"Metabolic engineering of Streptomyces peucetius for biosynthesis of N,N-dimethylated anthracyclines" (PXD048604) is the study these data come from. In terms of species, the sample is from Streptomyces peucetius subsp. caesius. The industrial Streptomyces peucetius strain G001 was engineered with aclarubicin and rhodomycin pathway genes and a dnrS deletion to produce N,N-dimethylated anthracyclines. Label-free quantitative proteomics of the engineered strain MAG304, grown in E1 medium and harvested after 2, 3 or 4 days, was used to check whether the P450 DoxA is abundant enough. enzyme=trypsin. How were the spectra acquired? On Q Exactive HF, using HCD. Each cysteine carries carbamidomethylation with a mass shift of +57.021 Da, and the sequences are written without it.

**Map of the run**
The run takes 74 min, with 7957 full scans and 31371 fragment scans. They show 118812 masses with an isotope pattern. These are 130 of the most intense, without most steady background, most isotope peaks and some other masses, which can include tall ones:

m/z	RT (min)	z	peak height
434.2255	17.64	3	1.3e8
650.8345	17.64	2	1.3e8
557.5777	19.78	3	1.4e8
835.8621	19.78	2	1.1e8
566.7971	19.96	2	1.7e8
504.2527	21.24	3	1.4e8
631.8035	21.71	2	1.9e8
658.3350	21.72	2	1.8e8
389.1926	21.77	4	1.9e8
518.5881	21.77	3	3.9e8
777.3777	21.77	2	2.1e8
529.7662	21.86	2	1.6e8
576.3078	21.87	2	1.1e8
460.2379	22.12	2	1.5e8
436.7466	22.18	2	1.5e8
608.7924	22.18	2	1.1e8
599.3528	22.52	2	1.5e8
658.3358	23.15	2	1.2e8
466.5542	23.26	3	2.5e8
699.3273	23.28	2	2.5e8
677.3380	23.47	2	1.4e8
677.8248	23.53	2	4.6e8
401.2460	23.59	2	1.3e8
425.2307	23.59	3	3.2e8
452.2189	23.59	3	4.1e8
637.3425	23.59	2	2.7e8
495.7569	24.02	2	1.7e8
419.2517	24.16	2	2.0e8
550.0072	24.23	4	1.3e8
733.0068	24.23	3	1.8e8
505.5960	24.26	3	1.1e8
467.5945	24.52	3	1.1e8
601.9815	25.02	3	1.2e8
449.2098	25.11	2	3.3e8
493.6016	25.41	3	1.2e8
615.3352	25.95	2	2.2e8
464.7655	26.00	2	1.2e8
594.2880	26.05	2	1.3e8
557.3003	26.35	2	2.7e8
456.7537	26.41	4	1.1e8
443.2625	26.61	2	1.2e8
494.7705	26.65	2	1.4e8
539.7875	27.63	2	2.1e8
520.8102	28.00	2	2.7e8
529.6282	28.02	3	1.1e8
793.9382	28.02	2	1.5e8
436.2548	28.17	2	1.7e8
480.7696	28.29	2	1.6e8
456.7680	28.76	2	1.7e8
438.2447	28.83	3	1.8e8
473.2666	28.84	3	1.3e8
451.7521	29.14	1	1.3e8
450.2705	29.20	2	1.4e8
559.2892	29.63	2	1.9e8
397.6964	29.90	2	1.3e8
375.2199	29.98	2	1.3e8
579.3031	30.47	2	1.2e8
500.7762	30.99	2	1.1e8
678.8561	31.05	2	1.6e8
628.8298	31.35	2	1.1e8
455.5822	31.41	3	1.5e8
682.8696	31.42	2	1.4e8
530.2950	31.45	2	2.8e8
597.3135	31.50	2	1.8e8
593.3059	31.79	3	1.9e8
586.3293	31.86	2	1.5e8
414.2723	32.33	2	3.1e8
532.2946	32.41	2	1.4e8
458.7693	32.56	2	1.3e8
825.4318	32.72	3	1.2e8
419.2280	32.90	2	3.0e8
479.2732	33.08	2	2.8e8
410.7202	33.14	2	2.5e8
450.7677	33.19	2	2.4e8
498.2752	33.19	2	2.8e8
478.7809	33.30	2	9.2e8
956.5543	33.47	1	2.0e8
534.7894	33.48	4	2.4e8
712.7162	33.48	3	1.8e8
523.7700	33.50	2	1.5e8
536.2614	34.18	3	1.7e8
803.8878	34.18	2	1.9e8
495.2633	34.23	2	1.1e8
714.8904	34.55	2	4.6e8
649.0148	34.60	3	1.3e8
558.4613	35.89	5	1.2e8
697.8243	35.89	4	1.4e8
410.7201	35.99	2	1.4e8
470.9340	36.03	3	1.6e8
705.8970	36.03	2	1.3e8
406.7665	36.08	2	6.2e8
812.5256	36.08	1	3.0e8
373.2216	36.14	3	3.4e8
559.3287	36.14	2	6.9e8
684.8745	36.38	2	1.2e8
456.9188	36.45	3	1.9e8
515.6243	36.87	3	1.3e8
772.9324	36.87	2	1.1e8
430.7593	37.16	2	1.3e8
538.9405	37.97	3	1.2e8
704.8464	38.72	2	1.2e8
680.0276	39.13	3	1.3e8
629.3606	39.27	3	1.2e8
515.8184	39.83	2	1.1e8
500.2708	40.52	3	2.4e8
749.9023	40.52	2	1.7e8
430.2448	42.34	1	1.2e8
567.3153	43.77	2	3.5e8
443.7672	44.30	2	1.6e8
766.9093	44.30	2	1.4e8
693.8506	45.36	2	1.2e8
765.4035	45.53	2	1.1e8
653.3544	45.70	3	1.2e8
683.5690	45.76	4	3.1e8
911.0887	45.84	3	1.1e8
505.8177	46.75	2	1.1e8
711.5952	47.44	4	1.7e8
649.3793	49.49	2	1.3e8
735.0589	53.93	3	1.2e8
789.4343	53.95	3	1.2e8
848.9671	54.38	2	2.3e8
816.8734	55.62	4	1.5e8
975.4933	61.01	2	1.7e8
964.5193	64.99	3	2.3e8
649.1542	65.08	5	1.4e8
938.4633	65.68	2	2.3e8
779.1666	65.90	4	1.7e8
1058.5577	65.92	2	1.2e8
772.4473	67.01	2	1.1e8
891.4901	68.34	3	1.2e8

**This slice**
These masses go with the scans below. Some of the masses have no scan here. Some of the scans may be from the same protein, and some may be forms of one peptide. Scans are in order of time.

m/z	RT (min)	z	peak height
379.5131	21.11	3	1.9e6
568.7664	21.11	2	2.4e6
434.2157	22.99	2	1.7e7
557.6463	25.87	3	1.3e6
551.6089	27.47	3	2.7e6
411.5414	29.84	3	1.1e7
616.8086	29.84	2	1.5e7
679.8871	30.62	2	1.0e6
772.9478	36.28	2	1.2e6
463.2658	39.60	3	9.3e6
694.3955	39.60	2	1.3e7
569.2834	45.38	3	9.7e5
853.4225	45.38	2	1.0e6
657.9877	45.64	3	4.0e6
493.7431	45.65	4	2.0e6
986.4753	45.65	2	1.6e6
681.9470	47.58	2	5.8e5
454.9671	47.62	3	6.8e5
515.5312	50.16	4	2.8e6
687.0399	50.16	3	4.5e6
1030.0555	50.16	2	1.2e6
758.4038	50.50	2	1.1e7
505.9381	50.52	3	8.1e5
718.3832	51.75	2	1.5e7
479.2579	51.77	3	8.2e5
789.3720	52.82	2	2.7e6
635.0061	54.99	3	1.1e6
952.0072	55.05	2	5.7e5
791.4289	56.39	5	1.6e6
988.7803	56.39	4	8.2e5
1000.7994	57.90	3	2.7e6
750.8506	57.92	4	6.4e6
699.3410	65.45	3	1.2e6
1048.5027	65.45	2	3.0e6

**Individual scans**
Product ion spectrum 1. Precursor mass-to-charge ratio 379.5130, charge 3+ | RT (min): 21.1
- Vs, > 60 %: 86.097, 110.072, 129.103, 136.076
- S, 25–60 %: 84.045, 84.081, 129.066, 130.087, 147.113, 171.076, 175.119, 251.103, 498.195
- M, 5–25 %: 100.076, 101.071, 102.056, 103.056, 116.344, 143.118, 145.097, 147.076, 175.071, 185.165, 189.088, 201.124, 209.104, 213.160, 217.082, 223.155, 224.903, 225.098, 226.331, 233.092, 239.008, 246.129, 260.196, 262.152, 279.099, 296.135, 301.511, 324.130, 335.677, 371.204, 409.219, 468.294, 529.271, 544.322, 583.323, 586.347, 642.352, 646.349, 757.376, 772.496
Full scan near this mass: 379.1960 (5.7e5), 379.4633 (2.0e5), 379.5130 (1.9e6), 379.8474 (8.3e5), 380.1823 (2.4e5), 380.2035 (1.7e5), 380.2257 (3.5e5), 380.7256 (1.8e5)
What it could be: {"TDYDLSAHSK": 0.99}
From: Glycine--tRNA ligase (glyQS, A0ABY6I847)
Labelled peaks: {"Imm-K-NH3": 84.081, "Imm-L/I": 86.097, "Imm-H": 110.072, "y1-H2O": 129.103, "y1-NH3": 130.087, "Imm-Y": 136.076, "y1": 147.113, "a2": 189.088, "b2": 217.082, "internal-SAH": 296.135, "y3": 371.204, "internal-LSAH": 409.219, "y5": 529.271, "y6": 642.352, "y7": 757.376}

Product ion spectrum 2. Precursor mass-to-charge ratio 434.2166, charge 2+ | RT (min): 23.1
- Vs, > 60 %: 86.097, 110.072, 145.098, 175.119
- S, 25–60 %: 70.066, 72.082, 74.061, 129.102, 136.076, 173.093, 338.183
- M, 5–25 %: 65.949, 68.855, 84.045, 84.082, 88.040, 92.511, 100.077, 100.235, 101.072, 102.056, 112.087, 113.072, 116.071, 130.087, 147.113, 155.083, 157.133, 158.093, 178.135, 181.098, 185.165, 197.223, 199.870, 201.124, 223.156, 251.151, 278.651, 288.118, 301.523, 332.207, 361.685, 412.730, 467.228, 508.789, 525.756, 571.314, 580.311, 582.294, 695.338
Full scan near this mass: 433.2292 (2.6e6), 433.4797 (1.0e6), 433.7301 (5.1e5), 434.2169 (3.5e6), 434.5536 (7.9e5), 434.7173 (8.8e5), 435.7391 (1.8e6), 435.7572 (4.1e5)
What it could be: {"TADIEYR": 0.99}
From: Glycine--tRNA ligase (glyQS, A0ABY6I847)
Labelled peaks: {"a1": 74.061, "Imm-E-H2O": 84.045, "Imm-L/I": 86.097, "Imm-D": 88.040, "Imm-E": 102.056, "Imm-R-NH3": 112.087, "Imm-Y": 136.076, "a2": 145.098, "b2-H2O": 155.083, "y1-NH3": 158.093, "b2": 173.093, "y1": 175.119, "b3": 288.118, "y2": 338.183, "y3": 467.228, "y4": 580.311, "y5": 695.338}

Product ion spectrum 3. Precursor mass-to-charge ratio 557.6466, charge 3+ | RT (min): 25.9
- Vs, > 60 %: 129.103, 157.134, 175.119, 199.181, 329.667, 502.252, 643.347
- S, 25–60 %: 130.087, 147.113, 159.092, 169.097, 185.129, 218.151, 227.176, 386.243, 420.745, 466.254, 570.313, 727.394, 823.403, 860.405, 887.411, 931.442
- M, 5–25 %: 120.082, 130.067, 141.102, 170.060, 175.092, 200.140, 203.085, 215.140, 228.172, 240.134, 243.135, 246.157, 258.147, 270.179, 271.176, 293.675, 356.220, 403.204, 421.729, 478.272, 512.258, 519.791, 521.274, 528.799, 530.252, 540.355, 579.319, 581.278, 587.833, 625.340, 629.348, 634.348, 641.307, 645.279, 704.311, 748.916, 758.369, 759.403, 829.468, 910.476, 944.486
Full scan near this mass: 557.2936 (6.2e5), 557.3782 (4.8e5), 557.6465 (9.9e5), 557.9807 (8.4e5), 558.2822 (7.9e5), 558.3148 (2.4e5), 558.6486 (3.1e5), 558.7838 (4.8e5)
What it could be: {"RRETDLALTTQPAAK": 0.99}
Labelled peaks: {"y1-H2O": 129.103, "y1-NH3": 130.087, "y1": 147.113, "y2-H2O": 200.140, "y2": 218.151, "internal-PAA": 240.134, "y3-H2O": 271.176, "b5^2": 329.667, "y4": 386.243, "b7^2": 421.729, "b8^2": 478.272, "b9-H2O^2": 519.791, "b9^2": 528.799, "b10-H2O^2": 570.313, "b10^2": 579.319, "b11-H2O^2": 634.348, "b5-NH3": 641.307, "b11^2": 643.347, "b13^2": 727.394, "y14-H2O^2": 748.916}
Likely interfering peptide: ALAGVSDPEEK/2 at m/z 558.28, with b2 185.129, y4 502.252, y6 704.311, y8 860.405, y9 931.442

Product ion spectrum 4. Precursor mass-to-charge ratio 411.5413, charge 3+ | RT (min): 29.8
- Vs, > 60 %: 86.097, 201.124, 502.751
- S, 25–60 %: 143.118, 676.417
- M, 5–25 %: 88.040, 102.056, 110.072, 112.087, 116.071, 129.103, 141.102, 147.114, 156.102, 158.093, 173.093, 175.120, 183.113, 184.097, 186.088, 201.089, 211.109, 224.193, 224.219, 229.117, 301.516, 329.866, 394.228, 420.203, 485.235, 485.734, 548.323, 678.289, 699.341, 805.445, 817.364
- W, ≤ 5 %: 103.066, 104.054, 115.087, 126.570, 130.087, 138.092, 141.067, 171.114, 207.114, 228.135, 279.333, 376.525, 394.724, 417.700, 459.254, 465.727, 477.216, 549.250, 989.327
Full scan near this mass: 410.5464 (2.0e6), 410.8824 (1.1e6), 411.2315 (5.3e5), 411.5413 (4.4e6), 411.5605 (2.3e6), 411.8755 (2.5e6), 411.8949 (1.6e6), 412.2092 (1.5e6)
What it could be: {"DLGLREENMR": 0.99}
From: Glycine--tRNA ligase (glyQS, A0ABY6I847)
Labelled peaks: {"Imm-L/I": 86.097, "a1": 88.040, "Imm-E": 102.056, "Imm-M": 104.054, "Imm-R-NH3": 112.087, "internal-LG-CO": 143.118, "y1-NH3": 158.093, "internal-LG": 171.114, "y1": 175.120, "a2": 201.124, "b2-H2O": 211.109, "b2": 229.117, "y6^2": 417.700, "y3": 420.203, "y7-NH3^2": 465.727, "y8^2": 502.751, "y4": 549.250, "y5": 678.289, "y6-NH3": 817.364}

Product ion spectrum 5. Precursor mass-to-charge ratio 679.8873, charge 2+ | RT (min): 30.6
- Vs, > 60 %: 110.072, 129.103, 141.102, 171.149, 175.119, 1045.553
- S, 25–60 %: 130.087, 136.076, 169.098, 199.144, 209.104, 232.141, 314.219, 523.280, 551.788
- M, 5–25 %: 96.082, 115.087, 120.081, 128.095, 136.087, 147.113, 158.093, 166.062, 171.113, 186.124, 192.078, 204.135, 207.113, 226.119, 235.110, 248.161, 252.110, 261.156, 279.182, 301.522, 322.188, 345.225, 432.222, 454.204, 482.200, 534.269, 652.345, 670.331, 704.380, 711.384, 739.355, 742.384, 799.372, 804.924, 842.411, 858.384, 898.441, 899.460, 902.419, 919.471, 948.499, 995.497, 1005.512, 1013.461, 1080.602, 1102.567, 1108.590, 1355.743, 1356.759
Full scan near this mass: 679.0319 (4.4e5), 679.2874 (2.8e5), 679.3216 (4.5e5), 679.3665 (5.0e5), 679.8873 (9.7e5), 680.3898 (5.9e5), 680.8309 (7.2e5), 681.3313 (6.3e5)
What it could be: unidentified

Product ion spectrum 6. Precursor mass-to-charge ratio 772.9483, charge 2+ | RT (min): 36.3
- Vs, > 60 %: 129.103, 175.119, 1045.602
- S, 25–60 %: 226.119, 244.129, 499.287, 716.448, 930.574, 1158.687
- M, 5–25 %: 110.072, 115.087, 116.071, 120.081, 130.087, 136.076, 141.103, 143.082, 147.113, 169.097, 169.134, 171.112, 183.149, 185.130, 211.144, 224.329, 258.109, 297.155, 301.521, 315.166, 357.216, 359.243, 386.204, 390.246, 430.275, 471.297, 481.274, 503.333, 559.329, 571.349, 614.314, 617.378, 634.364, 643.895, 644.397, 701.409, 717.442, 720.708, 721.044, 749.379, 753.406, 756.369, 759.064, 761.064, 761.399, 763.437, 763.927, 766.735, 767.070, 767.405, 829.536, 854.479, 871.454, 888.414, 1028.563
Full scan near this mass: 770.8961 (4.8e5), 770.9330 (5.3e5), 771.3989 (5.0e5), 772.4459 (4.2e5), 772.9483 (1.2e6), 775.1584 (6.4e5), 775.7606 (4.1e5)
What it could be: {"AADKIDTIVNLSKR with an M+1 precursor": 0.99}
From: Glycine--tRNA ligase (glyQS, A0ABY6I847)
Labelled peaks: {"a2": 115.087, "b2": 143.082, "y1": 175.119, "internal-DK": 244.129, "b3": 258.109, "internal-ADK": 315.166, "internal-DKI": 357.216, "b4": 386.204, "y3": 390.246, "a5": 471.297, "b5-H2O": 481.274, "b5": 499.287, "y4": 503.333, "b6": 614.314, "y5": 617.378, "y11^2": 643.895, "y11^2 M+1": 644.397, "y12^2": 701.409, "y6": 716.448, "parent-H2O^2": 763.437, "parent-NH3^2": 763.927, "y8": 930.574, "y9": 1045.602, "y10": 1158.687}

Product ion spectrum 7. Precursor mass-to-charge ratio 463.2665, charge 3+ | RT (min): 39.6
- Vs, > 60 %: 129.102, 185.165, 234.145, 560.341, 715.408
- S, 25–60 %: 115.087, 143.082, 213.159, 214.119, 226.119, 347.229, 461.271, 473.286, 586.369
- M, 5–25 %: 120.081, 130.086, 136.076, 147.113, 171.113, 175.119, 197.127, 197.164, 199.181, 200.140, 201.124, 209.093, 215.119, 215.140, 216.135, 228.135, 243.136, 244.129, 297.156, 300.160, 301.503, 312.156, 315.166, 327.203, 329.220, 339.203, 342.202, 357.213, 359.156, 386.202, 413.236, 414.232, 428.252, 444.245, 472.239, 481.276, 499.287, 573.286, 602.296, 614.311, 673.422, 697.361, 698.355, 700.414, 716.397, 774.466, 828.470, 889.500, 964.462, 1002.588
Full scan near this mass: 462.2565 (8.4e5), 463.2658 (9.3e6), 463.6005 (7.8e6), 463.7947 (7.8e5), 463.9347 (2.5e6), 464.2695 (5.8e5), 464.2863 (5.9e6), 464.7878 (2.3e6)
What it could be: {"AADKIDTIVNLSK": 0.99}
From: Glycine--tRNA ligase (glyQS, A0ABY6I847)
Labelled peaks: {"a2": 115.087, "y1-H2O": 129.102, "y1-NH3": 130.086, "b2": 143.082, "y1": 147.113, "y2-H2O": 216.135, "y2": 234.145, "internal-ADK": 315.166, "internal-IVN": 327.203, "y3-H2O": 329.220, "y3": 347.229, "internal-DKI": 357.213, "b4": 386.202, "internal-VNLS": 414.232, "internal-ADKI": 428.252, "y4-NH3": 444.245, "y4": 461.271, "internal-DKID": 472.239, "b5-H2O": 481.276, "b5": 499.287, "y5": 560.341, "b6": 614.311, "y6": 673.422, "b7-H2O": 697.361, "y7": 774.466, "y8": 889.500, "y9": 1002.588}

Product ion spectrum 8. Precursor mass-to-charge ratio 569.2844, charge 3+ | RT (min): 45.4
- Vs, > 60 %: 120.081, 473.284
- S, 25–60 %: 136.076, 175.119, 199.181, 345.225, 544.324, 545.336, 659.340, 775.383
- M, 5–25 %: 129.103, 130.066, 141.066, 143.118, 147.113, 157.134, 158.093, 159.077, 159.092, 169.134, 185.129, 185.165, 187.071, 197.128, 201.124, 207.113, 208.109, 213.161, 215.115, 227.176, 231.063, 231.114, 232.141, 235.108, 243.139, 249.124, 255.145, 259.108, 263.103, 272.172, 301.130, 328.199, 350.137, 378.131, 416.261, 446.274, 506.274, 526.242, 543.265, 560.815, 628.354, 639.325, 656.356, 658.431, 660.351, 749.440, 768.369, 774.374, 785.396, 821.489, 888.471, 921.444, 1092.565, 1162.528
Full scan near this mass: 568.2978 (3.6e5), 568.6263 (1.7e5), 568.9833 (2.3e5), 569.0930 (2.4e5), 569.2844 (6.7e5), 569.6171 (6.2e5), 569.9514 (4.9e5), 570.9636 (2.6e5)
What it could be: {"KNWNIEFDDAGAIGR": 0.99}
From: Glycine--tRNA ligase (glyQS, A0ABY6I847)
Labelled peaks: {"Imm-F": 120.081, "internal-AI-CO": 157.134, "y1-NH3": 158.093, "internal-DA-CO": 159.077, "Imm-W": 159.092, "y1": 175.119, "internal-AI": 185.129, "internal-DA": 187.071, "b3^2": 215.115, "internal-DD": 231.063, "y2": 232.141, "internal-FD-CO": 235.108, "internal-FD": 263.103, "internal-NW": 301.130, "y3-NH3": 328.199, "y3": 345.225, "internal-FDD": 378.131, "y4": 416.261, "y5": 473.284, "b4-NH3": 526.242, "b4": 543.265, "y6": 544.324, "a5": 628.354, "b5-NH3": 639.325, "b5": 656.356, "y7": 659.340, "b6-NH3": 768.369, "y8": 774.374, "b6": 785.396, "y9": 921.444, "b9": 1162.528}

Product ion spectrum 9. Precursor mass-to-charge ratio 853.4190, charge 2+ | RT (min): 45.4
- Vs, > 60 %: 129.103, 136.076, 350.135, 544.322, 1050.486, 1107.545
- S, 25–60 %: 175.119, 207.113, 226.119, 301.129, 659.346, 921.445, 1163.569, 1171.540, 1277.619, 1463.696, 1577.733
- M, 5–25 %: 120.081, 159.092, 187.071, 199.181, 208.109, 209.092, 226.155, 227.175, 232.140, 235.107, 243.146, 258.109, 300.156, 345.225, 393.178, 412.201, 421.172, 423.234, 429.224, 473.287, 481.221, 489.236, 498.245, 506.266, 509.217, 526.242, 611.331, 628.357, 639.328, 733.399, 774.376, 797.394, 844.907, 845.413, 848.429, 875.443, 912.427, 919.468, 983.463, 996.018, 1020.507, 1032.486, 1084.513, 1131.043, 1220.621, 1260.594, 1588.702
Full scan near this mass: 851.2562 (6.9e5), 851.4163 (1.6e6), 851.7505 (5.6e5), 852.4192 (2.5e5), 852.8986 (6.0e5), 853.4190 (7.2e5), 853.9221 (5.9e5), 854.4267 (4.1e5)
Same neutral mass as scan 8, at another charge and at about the same time. Shared peaks include that scan's y1, y2, y3, y5, y6, y7, y8 and y9.
What it could be: {"KNWNIEFDDAGAIGR": 0.99}
From: Glycine--tRNA ligase (glyQS, A0ABY6I847)
Labelled peaks: {"Imm-F": 120.081, "Imm-W": 159.092, "y1": 175.119, "internal-DA": 187.071, "b2-NH3": 226.119, "y2": 232.140, "b2": 243.146, "internal-NW": 301.129, "y3": 345.225, "b3-NH3": 412.201, "b3": 429.224, "y5": 473.287, "b4-NH3": 526.242, "y6": 544.322, "b5-NH3": 639.328, "y7": 659.346, "y8": 774.376, "parent-NH3^2": 844.907, "parent-NH3^2 M+1": 845.413, "y9": 921.445, "y10-H2O": 1032.486, "y10": 1050.486, "y11": 1163.569, "y12-NH3": 1260.594, "y12": 1277.619, "y13": 1463.696, "y14": 1577.733}
Likely interfering peptide: YADALSTADNIM[+15.9949]TFR/2 at m/z 852.90, with b2 235.107, b3 350.135, b4 421.172, y3 423.234, y6 797.394, y7 912.427, y8 983.463, y9 1084.513, y10 1171.540

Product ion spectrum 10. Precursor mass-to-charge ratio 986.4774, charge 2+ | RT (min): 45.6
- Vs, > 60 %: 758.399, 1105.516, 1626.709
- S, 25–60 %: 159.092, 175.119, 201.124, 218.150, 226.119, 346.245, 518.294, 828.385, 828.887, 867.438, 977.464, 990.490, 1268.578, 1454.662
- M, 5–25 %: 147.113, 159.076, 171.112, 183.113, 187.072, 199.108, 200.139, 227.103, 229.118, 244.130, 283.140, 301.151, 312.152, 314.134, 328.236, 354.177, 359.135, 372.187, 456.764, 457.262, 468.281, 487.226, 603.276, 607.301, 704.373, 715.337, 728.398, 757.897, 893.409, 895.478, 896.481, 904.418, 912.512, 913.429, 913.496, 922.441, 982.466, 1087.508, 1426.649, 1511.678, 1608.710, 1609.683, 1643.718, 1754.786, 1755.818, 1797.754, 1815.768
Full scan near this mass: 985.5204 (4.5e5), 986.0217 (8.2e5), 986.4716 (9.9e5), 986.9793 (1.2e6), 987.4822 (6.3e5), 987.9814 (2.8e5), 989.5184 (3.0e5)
What it could be: {"EVTLERFDDYWGDKAK": 0.99}
Labelled peaks: {"y1": 147.113, "Imm-W": 159.092, "y2-H2O": 200.139, "a2": 201.124, "y2": 218.150, "b2": 229.118, "internal-DK": 244.130, "internal-GDK": 301.151, "b3-H2O": 312.152, "y3-H2O": 328.236, "y3": 346.245, "internal-WGD": 359.135, "internal-GDKA": 372.187, "y5": 518.294, "y6": 704.373, "b6": 728.398, "y7": 867.438, "b15-H2O^2": 904.418, "b15^2": 913.429, "parent-H2O^2": 977.464, "y8": 982.466, "b8": 990.490, "b9-H2O": 1087.508, "b9": 1105.516, "b10": 1268.578, "b11": 1454.662, "b12": 1511.678, "b13-H2O": 1608.710, "b13-NH3": 1609.683, "b13": 1626.709}

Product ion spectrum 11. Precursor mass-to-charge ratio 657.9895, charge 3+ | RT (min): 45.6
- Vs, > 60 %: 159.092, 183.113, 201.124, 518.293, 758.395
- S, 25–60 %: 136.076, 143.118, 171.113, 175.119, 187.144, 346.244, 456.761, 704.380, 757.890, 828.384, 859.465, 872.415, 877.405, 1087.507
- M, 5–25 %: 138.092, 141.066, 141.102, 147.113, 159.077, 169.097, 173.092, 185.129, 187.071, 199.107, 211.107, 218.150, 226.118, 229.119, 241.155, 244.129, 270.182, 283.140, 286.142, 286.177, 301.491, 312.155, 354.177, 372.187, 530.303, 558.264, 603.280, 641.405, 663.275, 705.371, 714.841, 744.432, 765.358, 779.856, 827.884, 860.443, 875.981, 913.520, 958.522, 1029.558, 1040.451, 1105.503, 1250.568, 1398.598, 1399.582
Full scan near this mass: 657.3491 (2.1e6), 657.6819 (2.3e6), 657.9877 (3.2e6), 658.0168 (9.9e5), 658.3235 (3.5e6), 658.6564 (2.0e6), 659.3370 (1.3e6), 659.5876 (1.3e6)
The same neutral mass as scan 10, in a different charge state and at about the same time. Shared peaks include that scan's b2, b9, y1, y2, y3, y5 and y6.
What it could be: {"EVTLERFDDYWGDKAK": 0.99}
Labelled peaks: {"Imm-Y": 136.076, "y1": 147.113, "Imm-W": 159.092, "a2": 201.124, "b2-H2O": 211.107, "y2": 218.150, "b2": 229.119, "b3-H2O": 312.155, "y3": 346.244, "internal-GDKA": 372.187, "y5": 518.293, "y6": 704.380, "y12^2": 765.358, "y14^2": 872.415, "b9-H2O": 1087.507, "b9": 1105.503, "b10-H2O": 1250.568}
Likely interfering peptide: TALAVDTIINQR/2 at m/z 657.87, with b2 173.092, y1 175.119, b3 286.177, y4 530.303, y6 744.432, y7 859.465

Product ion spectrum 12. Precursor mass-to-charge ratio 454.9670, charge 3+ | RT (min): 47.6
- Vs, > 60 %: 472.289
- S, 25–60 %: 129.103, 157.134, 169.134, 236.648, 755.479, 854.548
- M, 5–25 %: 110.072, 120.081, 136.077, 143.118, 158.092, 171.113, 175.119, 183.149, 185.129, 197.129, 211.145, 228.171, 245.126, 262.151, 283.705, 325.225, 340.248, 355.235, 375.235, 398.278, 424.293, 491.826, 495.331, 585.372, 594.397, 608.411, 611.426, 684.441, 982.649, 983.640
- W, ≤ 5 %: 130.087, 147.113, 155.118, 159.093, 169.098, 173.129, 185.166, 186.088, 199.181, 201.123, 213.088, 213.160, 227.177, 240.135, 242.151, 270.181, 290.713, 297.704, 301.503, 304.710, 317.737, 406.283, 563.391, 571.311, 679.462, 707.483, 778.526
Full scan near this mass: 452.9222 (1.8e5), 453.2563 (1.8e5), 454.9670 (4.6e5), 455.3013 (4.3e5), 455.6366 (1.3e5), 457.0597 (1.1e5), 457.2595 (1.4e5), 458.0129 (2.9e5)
What it could be: {"LAPVKVAVLPLSR": 0.99}
From: Glycine--tRNA ligase (glyQS, A0ABY6I847)
Labelled peaks: {"internal-VA-CO": 143.118, "a2": 157.134, "y1-NH3": 158.092, "internal-AP": 169.098, "internal-PV-CO": 169.134, "internal-VA": 171.113, "internal-LS-CO": 173.129, "y1": 175.119, "internal-LP-CO": 183.149, "b2": 185.129, "internal-VL-CO": 185.166, "internal-PV": 197.129, "internal-LS": 201.123, "internal-LP": 211.145, "internal-VL": 213.160, "internal-VK": 228.171, "y4^2": 236.648, "y2-NH3": 245.126, "y2": 262.151, "internal-VAV": 270.181, "b6^2": 304.710, "internal-PVK": 325.225, "y3": 375.235, "internal-VKVA": 398.278, "internal-PVKV": 424.293, "y4": 472.289, "y9^2": 491.826, "internal-PVKVA": 495.331, "y5": 585.372, "internal-PVKVAV": 594.397, "b6": 608.411, "y6": 684.441, "y7": 755.479, "b8": 778.526, "y8": 854.548, "y9": 982.649}

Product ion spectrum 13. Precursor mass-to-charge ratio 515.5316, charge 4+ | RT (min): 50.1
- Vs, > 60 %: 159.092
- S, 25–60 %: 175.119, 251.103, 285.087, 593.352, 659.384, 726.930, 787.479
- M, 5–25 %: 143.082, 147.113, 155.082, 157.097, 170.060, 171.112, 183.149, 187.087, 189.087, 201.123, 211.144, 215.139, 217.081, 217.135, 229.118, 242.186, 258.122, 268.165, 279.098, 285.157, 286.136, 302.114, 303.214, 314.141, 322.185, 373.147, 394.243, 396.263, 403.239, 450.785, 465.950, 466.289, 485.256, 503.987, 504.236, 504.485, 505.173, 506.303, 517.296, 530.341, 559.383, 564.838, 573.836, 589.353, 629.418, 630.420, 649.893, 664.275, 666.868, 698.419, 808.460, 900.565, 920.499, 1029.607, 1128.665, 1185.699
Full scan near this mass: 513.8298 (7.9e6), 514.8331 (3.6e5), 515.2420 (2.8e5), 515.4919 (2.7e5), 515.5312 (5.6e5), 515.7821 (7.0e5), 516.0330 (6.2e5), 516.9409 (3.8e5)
What it could be: {"AAWDYGPLGVELKENIKR": 0.99}
From: Glycine--tRNA ligase (glyQS, A0ABY6I847)
Labelled peaks: {"b2": 143.082, "internal-GP": 155.082, "internal-GV": 157.097, "Imm-W": 159.092, "internal-LG": 171.112, "y1": 175.119, "internal-PL-CO": 183.149, "internal-VE-CO": 201.123, "internal-PL": 211.144, "internal-VE": 229.118, "internal-LK": 242.186, "internal-DY-CO": 251.103, "internal-AW": 258.122, "internal-GPL": 268.165, "internal-DY": 279.098, "internal-WD": 302.114, "y2": 303.214, "y6^2": 394.243, "y7^2": 450.785, "y12^3": 465.950, "y12^3 M+1": 466.289, "y8-H2O^2": 506.303, "y4": 530.341, "y9^2": 564.838, "y10^2": 593.352, "y11^2": 649.893, "y5": 659.384, "b6": 664.275, "y12^2": 698.419, "y13^2": 726.930, "y6": 787.479, "y14^2": 808.460, "y7": 900.565, "y8": 1029.607, "y9": 1128.665, "y10": 1185.699}

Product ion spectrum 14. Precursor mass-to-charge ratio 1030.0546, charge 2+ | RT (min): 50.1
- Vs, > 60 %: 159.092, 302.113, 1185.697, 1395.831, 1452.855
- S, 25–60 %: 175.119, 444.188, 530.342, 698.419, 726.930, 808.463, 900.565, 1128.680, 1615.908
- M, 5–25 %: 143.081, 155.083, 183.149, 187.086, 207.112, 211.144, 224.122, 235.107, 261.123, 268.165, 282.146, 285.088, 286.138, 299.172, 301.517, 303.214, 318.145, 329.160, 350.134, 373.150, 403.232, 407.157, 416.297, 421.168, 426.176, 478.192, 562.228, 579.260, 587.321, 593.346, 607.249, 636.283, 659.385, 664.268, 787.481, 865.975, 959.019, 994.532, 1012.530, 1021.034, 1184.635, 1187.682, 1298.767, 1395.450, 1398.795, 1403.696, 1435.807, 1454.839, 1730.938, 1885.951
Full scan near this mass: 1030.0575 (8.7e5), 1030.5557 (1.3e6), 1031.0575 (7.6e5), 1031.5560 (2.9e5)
Same neutral mass as scan 13, in a different charge state and at about the same time. Recurring here: scan 13's y6, y7, y9, y10, y10^2, y12^2, y13^2 and y14^2.
What it could be: {"AAWDYGPLGVELKENIKR": 0.99}
From: Glycine--tRNA ligase (glyQS, A0ABY6I847)
Labelled peaks: {"b2": 143.081, "Imm-W": 159.092, "y1": 175.119, "internal-PL-CO": 183.149, "internal-PL": 211.144, "internal-GPL": 268.165, "internal-GVE": 286.138, "internal-WD": 302.113, "y2": 303.214, "internal-YGP": 318.145, "b3": 329.160, "internal-AWD": 373.150, "y3": 416.297, "b4-H2O": 426.176, "b4": 444.188, "y4": 530.342, "a5": 579.260, "y10^2": 593.346, "b5": 607.249, "y5": 659.385, "b6": 664.268, "y12^2": 698.419, "y13^2": 726.930, "y6": 787.481, "y14^2": 808.463, "y15^2": 865.975, "y7": 900.565, "y16^2": 959.019, "y17^2": 994.532, "parent-H2O^2": 1021.034, "y9": 1128.680, "y10": 1185.697, "y11": 1298.767, "y12": 1395.831, "y13": 1452.855, "y14": 1615.908, "y15": 1730.938}

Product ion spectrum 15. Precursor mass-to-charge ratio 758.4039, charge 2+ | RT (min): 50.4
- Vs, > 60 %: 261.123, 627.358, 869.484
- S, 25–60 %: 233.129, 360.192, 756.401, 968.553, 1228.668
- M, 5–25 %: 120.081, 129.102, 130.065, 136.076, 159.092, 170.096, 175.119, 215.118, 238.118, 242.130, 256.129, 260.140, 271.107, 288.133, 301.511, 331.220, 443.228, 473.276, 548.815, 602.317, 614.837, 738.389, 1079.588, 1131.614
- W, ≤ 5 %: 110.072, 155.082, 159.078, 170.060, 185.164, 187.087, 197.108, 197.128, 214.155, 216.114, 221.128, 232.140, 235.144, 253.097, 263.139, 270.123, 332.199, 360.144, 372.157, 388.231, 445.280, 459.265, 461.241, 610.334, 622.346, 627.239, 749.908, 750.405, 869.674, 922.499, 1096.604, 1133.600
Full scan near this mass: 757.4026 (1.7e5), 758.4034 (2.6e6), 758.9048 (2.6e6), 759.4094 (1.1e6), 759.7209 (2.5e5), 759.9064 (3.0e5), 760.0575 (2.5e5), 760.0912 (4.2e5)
What it could be: {"WTPYVIEPAAGVGR": 0.99}
From: Glycine--tRNA ligase (glyQS, A0ABY6I847)
Labelled peaks: {"Imm-Y": 136.076, "Imm-W": 159.092, "y1": 175.119, "y2": 232.140, "internal-PY-CO": 233.129, "internal-YV-CO": 235.144, "a2": 260.140, "internal-PY": 261.123, "internal-YV": 263.139, "b2-H2O": 270.123, "b2": 288.133, "internal-PYV": 360.192, "y4": 388.231, "y5": 459.265, "internal-TPYV": 461.241, "internal-PYVI": 473.276, "internal-PYVIE": 602.317, "y7-NH3": 610.334, "y12^2": 614.837, "y7": 627.358, "y8-H2O": 738.389, "y8": 756.401, "y9": 869.484, "y10": 968.553, "y11": 1131.614, "y12": 1228.668}

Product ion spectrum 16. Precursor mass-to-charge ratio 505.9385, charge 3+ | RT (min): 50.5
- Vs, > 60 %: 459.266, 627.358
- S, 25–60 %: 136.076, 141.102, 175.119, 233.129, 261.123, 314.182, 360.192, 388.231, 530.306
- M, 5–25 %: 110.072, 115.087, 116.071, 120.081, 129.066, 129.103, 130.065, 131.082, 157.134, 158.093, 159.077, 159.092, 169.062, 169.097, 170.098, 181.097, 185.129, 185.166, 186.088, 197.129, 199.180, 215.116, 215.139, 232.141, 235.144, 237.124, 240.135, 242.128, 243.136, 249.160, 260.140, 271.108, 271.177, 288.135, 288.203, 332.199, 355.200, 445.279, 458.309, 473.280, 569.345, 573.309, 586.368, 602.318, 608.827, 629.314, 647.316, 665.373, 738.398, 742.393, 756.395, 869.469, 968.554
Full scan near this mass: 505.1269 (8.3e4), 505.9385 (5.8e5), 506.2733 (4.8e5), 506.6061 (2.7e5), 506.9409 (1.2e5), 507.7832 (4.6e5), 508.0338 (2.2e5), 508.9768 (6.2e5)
The same neutral mass as scan 15, in a different charge state and at about the same time. Recurring here: that scan's b2, y1, y2, y4, y5, y7, y8 and y10.
What it could be: {"WTPYVIEPAAGVGR": 0.99}
From: Glycine--tRNA ligase (glyQS, A0ABY6I847)
Labelled peaks: {"internal-AG": 129.066, "Imm-Y": 136.076, "internal-PA-CO": 141.102, "y1-NH3": 158.093, "Imm-W": 159.092, "internal-PA": 169.097, "y1": 175.119, "y2-NH3": 215.116, "internal-IE-CO": 215.139, "y2": 232.141, "internal-PY-CO": 233.129, "internal-PAA": 240.135, "internal-IE": 243.136, "a2": 260.140, "internal-PY": 261.123, "b2": 288.135, "y7^2": 314.182, "internal-PYV": 360.192, "y4": 388.231, "y5": 459.266, "internal-PYVI": 473.280, "y6": 530.306, "internal-PYVIE": 602.318, "y7": 627.358, "b5-H2O": 629.314, "b5": 647.316, "y8-H2O": 738.398, "b6-H2O": 742.393, "y8": 756.395, "y10": 968.554}

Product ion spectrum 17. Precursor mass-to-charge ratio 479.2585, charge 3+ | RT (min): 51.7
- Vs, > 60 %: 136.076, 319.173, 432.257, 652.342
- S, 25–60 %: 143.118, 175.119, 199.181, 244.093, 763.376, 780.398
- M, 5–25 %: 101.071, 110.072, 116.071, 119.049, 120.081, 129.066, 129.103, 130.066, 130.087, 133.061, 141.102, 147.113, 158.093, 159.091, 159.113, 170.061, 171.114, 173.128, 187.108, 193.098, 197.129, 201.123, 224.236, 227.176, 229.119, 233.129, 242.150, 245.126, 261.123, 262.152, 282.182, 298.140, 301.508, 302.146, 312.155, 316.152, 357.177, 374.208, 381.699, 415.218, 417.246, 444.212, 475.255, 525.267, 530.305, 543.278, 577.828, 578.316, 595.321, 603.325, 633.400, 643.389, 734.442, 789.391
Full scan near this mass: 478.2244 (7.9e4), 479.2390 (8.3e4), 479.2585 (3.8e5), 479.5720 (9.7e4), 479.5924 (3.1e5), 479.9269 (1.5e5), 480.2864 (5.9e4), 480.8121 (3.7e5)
What it could be: {"VSLDQIQGYLGSR": 0.99}
From: Glycine--tRNA ligase (glyQS, A0ABY6I847)
Labelled peaks: {"Imm-Q": 101.071, "Imm-Y": 136.076, "internal-LG-CO": 143.118, "y1-NH3": 158.093, "a2": 159.113, "internal-LG": 171.114, "internal-SL-CO": 173.128, "y1": 175.119, "b2": 187.108, "internal-SL": 201.123, "internal-LD": 229.119, "internal-QI": 242.150, "internal-DQ": 244.093, "y2-NH3": 245.126, "y2": 262.152, "b3-H2O": 282.182, "internal-SLD-H2O": 298.140, "y3-NH3": 302.146, "internal-SLD": 316.152, "y3": 319.173, "internal-LDQ": 357.177, "y7-H2O^2": 381.699, "b4": 415.218, "y4": 432.257, "internal-SLDQ": 444.212, "b5-H2O": 525.267, "b5": 543.278, "y5": 595.321, "y6": 652.342, "y7-NH3": 763.376, "y7": 780.398}

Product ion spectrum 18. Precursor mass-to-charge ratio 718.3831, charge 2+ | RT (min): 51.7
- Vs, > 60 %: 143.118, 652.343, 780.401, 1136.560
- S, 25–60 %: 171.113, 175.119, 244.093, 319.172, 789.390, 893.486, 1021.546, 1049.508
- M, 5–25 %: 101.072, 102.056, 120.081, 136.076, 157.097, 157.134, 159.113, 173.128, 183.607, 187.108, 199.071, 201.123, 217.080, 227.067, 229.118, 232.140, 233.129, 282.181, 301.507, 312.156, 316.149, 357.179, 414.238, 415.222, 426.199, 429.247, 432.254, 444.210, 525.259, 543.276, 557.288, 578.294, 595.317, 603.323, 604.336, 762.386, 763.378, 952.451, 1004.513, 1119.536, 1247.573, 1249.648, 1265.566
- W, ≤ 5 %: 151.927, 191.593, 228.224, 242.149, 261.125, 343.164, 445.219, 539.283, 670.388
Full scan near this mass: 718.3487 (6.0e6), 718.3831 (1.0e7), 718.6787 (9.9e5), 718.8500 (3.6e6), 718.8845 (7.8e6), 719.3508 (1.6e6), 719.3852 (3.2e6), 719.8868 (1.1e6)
The same neutral mass as scan 17, at another charge and at about the same time. Shared peaks include scan 17's b4, b5, y1, y3, y4, y5, y6 and y7.
What it could be: {"VSLDQIQGYLGSR": 0.99}
From: Glycine--tRNA ligase (glyQS, A0ABY6I847)
Labelled peaks: {"Imm-Q": 101.072, "Imm-Y": 136.076, "a2": 159.113, "internal-SL-CO": 173.128, "y1": 175.119, "b2": 187.108, "internal-SL": 201.123, "internal-LD": 229.118, "internal-QI": 242.149, "internal-DQ": 244.093, "b3-H2O": 282.181, "internal-SLD": 316.149, "y3": 319.172, "internal-LDQ": 357.179, "b4": 415.222, "y4": 432.254, "internal-SLDQ": 444.210, "b5-H2O": 525.259, "b5": 543.276, "y5-NH3": 578.294, "y5": 595.317, "y6": 652.343, "y7-H2O": 762.386, "y7-NH3": 763.378, "y7": 780.401, "y8": 893.486, "b9": 1004.513, "y9": 1021.546, "y10-NH3": 1119.536, "y10": 1136.560, "y11": 1249.648}
Likely interfering peptide: GLESPYGEWLER/2 at m/z 718.35, with b2 171.113, y4 603.323, y6 789.390, y7 952.451, y8 1049.508

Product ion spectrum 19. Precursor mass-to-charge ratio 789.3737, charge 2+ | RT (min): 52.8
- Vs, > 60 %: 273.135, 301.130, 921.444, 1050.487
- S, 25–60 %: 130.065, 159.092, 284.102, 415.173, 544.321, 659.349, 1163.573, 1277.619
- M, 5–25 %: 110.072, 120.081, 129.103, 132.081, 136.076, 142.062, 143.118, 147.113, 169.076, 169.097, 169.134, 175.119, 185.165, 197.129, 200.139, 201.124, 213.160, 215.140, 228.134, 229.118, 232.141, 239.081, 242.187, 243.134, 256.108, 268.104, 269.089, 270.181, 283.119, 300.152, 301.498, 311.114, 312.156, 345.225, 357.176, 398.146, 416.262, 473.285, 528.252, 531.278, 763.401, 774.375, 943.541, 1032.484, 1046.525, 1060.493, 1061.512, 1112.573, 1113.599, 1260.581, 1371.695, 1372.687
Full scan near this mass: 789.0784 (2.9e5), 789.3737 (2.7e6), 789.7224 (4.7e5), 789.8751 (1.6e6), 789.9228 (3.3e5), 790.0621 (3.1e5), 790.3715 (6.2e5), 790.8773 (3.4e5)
Relative to scan 9, the neutral mass is about 128.09 Da lighter. Recurring here: that scan's y5, y6, y7, y8, y9, y10, y11 and y12. Moved by the same mass: that scan's b3 to 301.130 (b2 here).
What it could be: {"NWNIEFDDAGAIGR": 0.99}
From: Glycine--tRNA ligase (glyQS, A0ABY6I847)
Labelled peaks: {"Imm-F": 120.081, "Imm-W": 159.092, "y1": 175.119, "internal-NI-CO": 200.139, "internal-IE-CO": 215.140, "internal-NI": 228.134, "y2": 232.141, "internal-IE": 243.134, "a2": 273.135, "b2-H2O": 283.119, "b2-NH3": 284.102, "b2": 301.130, "y3": 345.225, "internal-NIE": 357.176, "b3-NH3": 398.146, "b3": 415.173, "y4": 416.262, "y5": 473.285, "b4": 528.252, "y6": 544.321, "y7": 659.349, "y8": 774.375, "y9": 921.444, "y10-H2O": 1032.484, "y10": 1050.487, "y11": 1163.573, "y12-NH3": 1260.581, "y12": 1277.619}

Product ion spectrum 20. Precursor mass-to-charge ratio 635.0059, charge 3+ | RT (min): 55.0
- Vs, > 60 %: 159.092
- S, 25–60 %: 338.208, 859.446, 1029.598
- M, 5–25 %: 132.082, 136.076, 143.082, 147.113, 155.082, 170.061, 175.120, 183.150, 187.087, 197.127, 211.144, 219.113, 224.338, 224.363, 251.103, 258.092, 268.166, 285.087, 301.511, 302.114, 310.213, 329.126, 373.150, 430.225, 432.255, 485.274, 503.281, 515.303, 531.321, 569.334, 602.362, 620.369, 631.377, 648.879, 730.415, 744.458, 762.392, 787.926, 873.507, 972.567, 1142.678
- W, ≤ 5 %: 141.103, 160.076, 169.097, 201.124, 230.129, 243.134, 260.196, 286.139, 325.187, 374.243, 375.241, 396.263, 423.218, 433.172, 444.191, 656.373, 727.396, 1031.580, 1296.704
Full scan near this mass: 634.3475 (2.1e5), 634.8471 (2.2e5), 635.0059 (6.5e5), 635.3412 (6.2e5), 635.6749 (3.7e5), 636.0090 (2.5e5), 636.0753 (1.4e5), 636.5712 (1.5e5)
Compared with scan 14, this peptide measures about 156.10 Da lighter. Recurring here: that scan's b2 and b4. Shifted by that mass: scan 14's y2 to 147.113 (y1 here), y3 to 260.196 (y2 here), y4 to 374.243 (y3 here), y5 to 503.281 (y4 here), y6 to 631.377 (y5 here).
What it could be: {"AAWDYGPLGVELKENIK": 0.99}
From: Glycine--tRNA ligase (glyQS, A0ABY6I847)
Labelled peaks: {"Imm-Y": 136.076, "b2": 143.082, "y1": 147.113, "internal-GP": 155.082, "Imm-W": 159.092, "internal-PL-CO": 183.150, "internal-PL": 211.144, "internal-EL": 243.134, "y2": 260.196, "internal-GPL": 268.166, "internal-GVE": 286.139, "internal-WD": 302.114, "internal-GPLG": 325.187, "internal-AWD": 373.150, "y3": 374.243, "internal-DYGP": 433.172, "b4": 444.191, "y4-H2O": 485.274, "y4": 503.281, "y9^2": 515.303, "y11^2": 620.369, "y5": 631.377, "y12^2": 648.879, "y13^2": 730.415, "y6": 744.458, "y14^2": 787.926, "y7": 873.507, "y8": 972.567, "y9": 1029.598, "y10": 1142.678}

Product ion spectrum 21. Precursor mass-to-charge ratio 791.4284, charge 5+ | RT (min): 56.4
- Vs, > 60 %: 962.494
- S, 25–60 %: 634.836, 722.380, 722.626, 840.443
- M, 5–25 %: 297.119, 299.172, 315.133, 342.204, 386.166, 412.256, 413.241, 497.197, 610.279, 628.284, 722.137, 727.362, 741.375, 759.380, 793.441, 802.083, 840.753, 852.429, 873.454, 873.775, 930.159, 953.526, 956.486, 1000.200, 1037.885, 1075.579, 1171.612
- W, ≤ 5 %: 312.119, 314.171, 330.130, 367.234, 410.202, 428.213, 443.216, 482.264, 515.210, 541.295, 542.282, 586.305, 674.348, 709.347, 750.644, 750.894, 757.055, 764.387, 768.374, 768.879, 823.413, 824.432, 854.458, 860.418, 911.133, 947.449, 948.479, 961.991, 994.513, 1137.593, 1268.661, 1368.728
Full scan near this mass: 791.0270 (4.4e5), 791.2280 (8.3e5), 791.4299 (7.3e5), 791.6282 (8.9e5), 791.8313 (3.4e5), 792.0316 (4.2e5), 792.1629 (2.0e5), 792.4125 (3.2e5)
What it could be: {"VIEAEGQILLPGLVDLHTHLREPGREDSETVLTGTR with an M+2 precursor": 0.90}
Labelled peaks: {"internal-EGQ-H2O": 297.119, "internal-GQI": 299.172, "internal-EAE-H2O": 312.119, "internal-IEA": 314.171, "internal-EGQ": 315.133, "internal-EAE": 330.130, "b3": 342.204, "internal-PGLV": 367.234, "internal-AEGQ": 386.166, "internal-GQIL": 412.256, "b4": 413.241, "internal-EGQI": 428.213, "internal-IEAE": 443.216, "y9^2": 482.264, "b5": 542.282, "b7-H2O": 709.347, "b7": 727.362, "y14^2": 759.380, "y20^3": 764.387, "y21^3": 802.083, "b8-NH3": 823.413, "b8": 840.443, "y23^3": 873.454, "y24^3": 911.133, "y25^3": 930.159, "b9": 953.526, "y26^3": 962.494, "y27^3": 1000.200, "y28^3": 1037.885, "y29^3": 1075.579}

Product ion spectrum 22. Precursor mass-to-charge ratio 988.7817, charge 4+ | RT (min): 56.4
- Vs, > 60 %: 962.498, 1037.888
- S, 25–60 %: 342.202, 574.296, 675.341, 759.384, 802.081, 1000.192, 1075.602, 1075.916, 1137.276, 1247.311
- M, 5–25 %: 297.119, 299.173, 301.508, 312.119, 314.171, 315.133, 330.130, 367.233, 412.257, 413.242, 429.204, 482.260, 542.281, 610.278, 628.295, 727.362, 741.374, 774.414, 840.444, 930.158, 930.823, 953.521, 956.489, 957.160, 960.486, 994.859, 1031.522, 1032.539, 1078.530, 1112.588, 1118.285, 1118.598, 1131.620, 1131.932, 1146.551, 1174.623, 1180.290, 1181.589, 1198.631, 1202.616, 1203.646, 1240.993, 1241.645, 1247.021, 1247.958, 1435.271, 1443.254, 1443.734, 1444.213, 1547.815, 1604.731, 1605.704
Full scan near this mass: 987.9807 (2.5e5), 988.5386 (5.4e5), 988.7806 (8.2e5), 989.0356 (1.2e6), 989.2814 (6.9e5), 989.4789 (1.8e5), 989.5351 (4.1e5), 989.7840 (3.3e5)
What it could be: {"VIEAEGQILLPGLVDLHTHLREPGREDSETVLTGTR with an M+1 precursor": 0.90}
Labelled peaks: {"internal-GQI": 299.173, "internal-EAE-H2O": 312.119, "internal-IEA": 314.171, "internal-EAE": 330.130, "b3": 342.202, "internal-PGLV": 367.233, "internal-GQIL": 412.257, "b4": 413.242, "y9^2": 482.260, "b5": 542.281, "b7": 727.362, "y14^2": 759.384, "y21^3": 802.081, "b8": 840.444, "y25^3": 930.158, "b9": 953.521, "y26^3": 962.498, "y27^3": 1000.192, "y28^3": 1037.888, "y10": 1078.530, "y31^3": 1137.276, "y32^3": 1180.290, "y21^2": 1202.616, "b12-NH3": 1203.646, "y26^2": 1443.254, "y28-NH3^2": 1547.815}

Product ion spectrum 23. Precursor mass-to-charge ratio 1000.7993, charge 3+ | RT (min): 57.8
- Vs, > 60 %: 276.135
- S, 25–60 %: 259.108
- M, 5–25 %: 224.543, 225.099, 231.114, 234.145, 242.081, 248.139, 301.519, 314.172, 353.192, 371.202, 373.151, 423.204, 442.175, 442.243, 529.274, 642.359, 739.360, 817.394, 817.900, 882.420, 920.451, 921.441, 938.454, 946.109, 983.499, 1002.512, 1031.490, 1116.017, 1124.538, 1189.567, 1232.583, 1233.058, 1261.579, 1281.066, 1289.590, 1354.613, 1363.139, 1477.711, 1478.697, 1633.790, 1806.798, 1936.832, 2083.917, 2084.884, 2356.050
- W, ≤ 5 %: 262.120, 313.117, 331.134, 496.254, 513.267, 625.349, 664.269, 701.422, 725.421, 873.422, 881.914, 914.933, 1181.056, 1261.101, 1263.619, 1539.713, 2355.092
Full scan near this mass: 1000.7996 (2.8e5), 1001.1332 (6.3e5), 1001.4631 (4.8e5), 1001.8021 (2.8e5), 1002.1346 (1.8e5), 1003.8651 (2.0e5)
Relative to scan 1, this peptide measures about 1863.86 Da heavier. Shared peaks include scan 1's y3, y5 and y6.
What it could be: {"FQFGGSEWGELEGVANRTDYDLSAHSK": 0.99}
From: Glycine--tRNA ligase (glyQS, A0ABY6I847)
Labelled peaks: {"internal-HS": 225.099, "y2": 234.145, "a2": 248.139, "b2-NH3": 259.108, "internal-FGG": 262.120, "b2": 276.135, "y3-H2O": 353.192, "y3": 371.202, "internal-EWG": 373.151, "b3": 423.204, "y4": 442.243, "y5": 529.274, "y6": 642.359, "y13^2": 739.360, "y15^2": 817.394, "y15^2 M+1": 817.900, "y16-NH3^2": 873.422, "y16^2": 881.914, "y8": 920.451, "y17^2": 938.454, "y19^2": 1031.490, "y20-NH3^2": 1116.017, "y20^2": 1124.538, "y22^2": 1232.583, "y23^2": 1261.101, "y24-NH3^2": 1281.066, "y24^2": 1289.590, "y25-NH3^2": 1354.613, "y25^2": 1363.139, "y13": 1477.711, "y15": 1633.790}

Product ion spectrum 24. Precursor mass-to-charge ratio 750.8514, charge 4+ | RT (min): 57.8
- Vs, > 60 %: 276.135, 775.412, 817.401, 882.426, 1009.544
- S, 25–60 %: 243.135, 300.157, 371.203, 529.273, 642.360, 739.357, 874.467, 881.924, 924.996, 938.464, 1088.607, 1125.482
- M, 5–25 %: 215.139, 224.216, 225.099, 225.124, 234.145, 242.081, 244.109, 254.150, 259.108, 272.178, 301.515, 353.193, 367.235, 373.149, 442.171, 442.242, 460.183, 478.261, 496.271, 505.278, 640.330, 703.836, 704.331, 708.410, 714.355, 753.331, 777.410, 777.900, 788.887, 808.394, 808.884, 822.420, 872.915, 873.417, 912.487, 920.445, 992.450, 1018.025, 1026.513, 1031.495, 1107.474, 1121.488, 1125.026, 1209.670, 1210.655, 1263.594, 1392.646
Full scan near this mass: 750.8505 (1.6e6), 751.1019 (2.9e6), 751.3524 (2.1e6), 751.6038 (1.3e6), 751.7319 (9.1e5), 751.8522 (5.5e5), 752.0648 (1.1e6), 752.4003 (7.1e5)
Same neutral mass as scan 23, in a different charge state and at about the same time. Recurring here: scan 23's y5, y6, y8, y13^2, y15^2, y16^2, y17^2 and y19^2.
What it could be: {"FQFGGSEWGELEGVANRTDYDLSAHSK": 0.99}
From: Glycine--tRNA ligase (glyQS, A0ABY6I847)
Labelled peaks: {"internal-EL-CO": 215.139, "internal-HS": 225.099, "internal-EL-H2O": 225.124, "y2": 234.145, "internal-EL": 243.135, "internal-WG": 244.109, "b2-NH3": 259.108, "b2": 276.135, "internal-GEL": 300.157, "y3-H2O": 353.193, "y3": 371.203, "internal-EWG": 373.149, "y4": 442.242, "internal-GSEW": 460.183, "y5": 529.273, "y6": 642.360, "y12^2": 703.836, "y13^2": 739.357, "y14^2": 788.887, "y15-H2O^2": 808.394, "y15-NH3^2": 808.884, "y15^2": 817.401, "y16-H2O^2": 872.915, "y16-NH3^2": 873.417, "y16^2": 881.924, "y16^2 M+1": 882.426, "y8": 920.445, "y17^2": 938.464, "y19^2": 1031.495}

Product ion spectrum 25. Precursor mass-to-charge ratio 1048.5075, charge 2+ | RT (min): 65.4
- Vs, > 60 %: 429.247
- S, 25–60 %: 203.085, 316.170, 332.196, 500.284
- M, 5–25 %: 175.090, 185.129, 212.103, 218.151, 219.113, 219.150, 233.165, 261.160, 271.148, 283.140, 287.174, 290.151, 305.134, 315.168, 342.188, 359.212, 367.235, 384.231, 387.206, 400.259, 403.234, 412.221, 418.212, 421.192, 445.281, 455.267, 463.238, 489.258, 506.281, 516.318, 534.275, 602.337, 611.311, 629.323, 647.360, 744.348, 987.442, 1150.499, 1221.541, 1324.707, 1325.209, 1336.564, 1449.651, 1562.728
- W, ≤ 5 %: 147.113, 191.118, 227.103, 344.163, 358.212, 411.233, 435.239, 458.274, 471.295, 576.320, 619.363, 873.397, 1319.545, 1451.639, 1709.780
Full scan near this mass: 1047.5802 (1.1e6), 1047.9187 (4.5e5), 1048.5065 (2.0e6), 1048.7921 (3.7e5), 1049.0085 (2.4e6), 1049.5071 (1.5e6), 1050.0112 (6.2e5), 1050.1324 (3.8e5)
What it could be: {"AMLAFLLDAYNEDEAPNAK": 0.99}
From: Glycine--tRNA ligase (glyQS, A0ABY6I847)
Labelled peaks: {"y1": 147.113, "a2": 175.090, "internal-LA": 185.129, "internal-AF-CO": 191.118, "b2": 203.085, "internal-PN": 212.103, "y2": 218.151, "internal-AF": 219.113, "internal-FL-CO": 233.165, "internal-FL": 261.160, "internal-APN": 283.140, "y3-NH3": 315.168, "b3": 316.170, "y3": 332.196, "a4": 359.212, "b4": 387.206, "y4-H2O": 411.233, "y4-NH3": 412.221, "y4": 429.247, "internal-LAFL": 445.281, "internal-MLAF": 463.238, "y5": 500.284, "a5": 506.281, "b5": 534.275, "y6-H2O": 611.311, "a6": 619.363, "y6": 629.323, "b6": 647.360, "y7": 744.348, "y8": 873.397, "y9": 987.442, "y10": 1150.499, "y11": 1221.541, "y12-NH3": 1319.545, "y12": 1336.564, "y13": 1449.651, "y14": 1562.728}

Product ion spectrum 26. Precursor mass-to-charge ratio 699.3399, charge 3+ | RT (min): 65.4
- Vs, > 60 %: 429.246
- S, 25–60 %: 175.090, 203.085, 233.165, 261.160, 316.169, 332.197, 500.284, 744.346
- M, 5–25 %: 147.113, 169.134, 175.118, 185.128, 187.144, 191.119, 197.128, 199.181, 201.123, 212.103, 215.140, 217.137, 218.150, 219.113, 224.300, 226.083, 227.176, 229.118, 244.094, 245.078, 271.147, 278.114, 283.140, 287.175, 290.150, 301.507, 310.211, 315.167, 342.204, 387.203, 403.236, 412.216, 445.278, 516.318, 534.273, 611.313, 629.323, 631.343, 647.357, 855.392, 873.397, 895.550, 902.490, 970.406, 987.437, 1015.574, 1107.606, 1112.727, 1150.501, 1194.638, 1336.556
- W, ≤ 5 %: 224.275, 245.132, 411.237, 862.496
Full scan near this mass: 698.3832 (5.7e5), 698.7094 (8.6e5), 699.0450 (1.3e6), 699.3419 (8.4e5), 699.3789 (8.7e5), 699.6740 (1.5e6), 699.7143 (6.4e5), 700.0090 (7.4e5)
The same neutral mass as scan 25, at another charge and at about the same time. Recurring here: scan 25's y4, y5, y6, y7, y8, y9, y10 and y12.
What it could be: {"AMLAFLLDAYNEDEAPNAK": 0.99}
From: Glycine--tRNA ligase (glyQS, A0ABY6I847)
Labelled peaks: {"y1": 147.113, "a2": 175.090, "internal-LA": 185.128, "internal-AF-CO": 191.119, "internal-LL-CO": 199.181, "y2-NH3": 201.123, "b2": 203.085, "internal-PN": 212.103, "internal-ML-CO": 217.137, "y2": 218.150, "internal-AF": 219.113, "internal-NE-H2O": 226.083, "internal-LL": 227.176, "internal-LD": 229.118, "internal-FL-CO": 233.165, "internal-NE": 244.094, "internal-ED": 245.078, "internal-ML": 245.132, "internal-FL": 261.160, "internal-YN": 278.114, "internal-APN": 283.140, "y6^2": 315.167, "b3": 316.169, "y3": 332.197, "internal-LLD": 342.204, "b4": 387.203, "y4-H2O": 411.237, "y4-NH3": 412.216, "y4": 429.246, "internal-LAFL": 445.278, "y5": 500.284, "b5": 534.273, "y6-H2O": 611.313, "y6": 629.323, "b6": 647.357, "y7": 744.346, "y15^2": 855.392, "y8": 873.397, "y9-NH3": 970.406, "y9": 987.437, "y10": 1150.501, "y12": 1336.556}

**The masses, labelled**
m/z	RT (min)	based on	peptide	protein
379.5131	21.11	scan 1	TDYDLSAHSK	glyQS
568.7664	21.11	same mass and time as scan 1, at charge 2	TDYDLSAHSK	glyQS
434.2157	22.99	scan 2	TADIEYR	glyQS
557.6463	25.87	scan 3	RRETDLALTTQPAAK	-
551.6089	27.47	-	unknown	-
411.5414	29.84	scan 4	DLGLREENMR	glyQS
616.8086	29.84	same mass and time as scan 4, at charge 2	DLGLREENMR	glyQS
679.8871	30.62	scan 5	unknown	-
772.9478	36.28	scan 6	AADKIDTIVNLSKR with an M+1 precursor	glyQS
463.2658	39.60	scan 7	AADKIDTIVNLSK	glyQS
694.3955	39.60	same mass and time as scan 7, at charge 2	AADKIDTIVNLSK	glyQS
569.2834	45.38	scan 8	KNWNIEFDDAGAIGR	glyQS
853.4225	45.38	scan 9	KNWNIEFDDAGAIGR	glyQS
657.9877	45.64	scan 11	EVTLERFDDYWGDKAK	-
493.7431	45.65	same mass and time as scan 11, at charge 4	EVTLERFDDYWGDKAK	-
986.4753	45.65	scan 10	EVTLERFDDYWGDKAK	-
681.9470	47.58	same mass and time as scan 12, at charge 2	LAPVKVAVLPLSR	glyQS
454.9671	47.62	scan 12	LAPVKVAVLPLSR	glyQS
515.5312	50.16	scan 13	AAWDYGPLGVELKENIKR	glyQS
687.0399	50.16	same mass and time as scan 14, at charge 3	AAWDYGPLGVELKENIKR	glyQS
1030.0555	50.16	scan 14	AAWDYGPLGVELKENIKR	glyQS
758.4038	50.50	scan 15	WTPYVIEPAAGVGR	glyQS
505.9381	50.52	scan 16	WTPYVIEPAAGVGR	glyQS
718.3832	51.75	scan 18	VSLDQIQGYLGSR	glyQS
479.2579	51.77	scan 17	VSLDQIQGYLGSR	glyQS
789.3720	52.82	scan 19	NWNIEFDDAGAIGR	glyQS
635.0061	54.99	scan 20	AAWDYGPLGVELKENIK	glyQS
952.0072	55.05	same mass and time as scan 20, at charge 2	AAWDYGPLGVELKENIK	glyQS
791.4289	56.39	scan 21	VIEAEGQILLPGLVDLHTHLREPGREDSETVLTGTR with an M+2 precursor	-
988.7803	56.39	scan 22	VIEAEGQILLPGLVDLHTHLREPGREDSETVLTGTR with an M+1 precursor	-
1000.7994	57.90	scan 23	FQFGGSEWGELEGVANRTDYDLSAHSK	glyQS
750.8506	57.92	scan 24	FQFGGSEWGELEGVANRTDYDLSAHSK	glyQS
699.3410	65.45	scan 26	AMLAFLLDAYNEDEAPNAK	glyQS
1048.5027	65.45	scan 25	AMLAFLLDAYNEDEAPNAK	glyQS

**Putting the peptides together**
- Scans 1, 2, 4, 6, 7, 8, 9, 12, 13, 14, 15, 16, 17, 18, 19, 20, 23, 24, 25 and 26: 14 peptides of Glycine--tRNA ligase (glyQS, A0ABY6I847). These scans cover residues 2-15, 31-48, 240-249, 265-298, 315-347, 362-374, 391-405 and 444-456 of its 460 residues.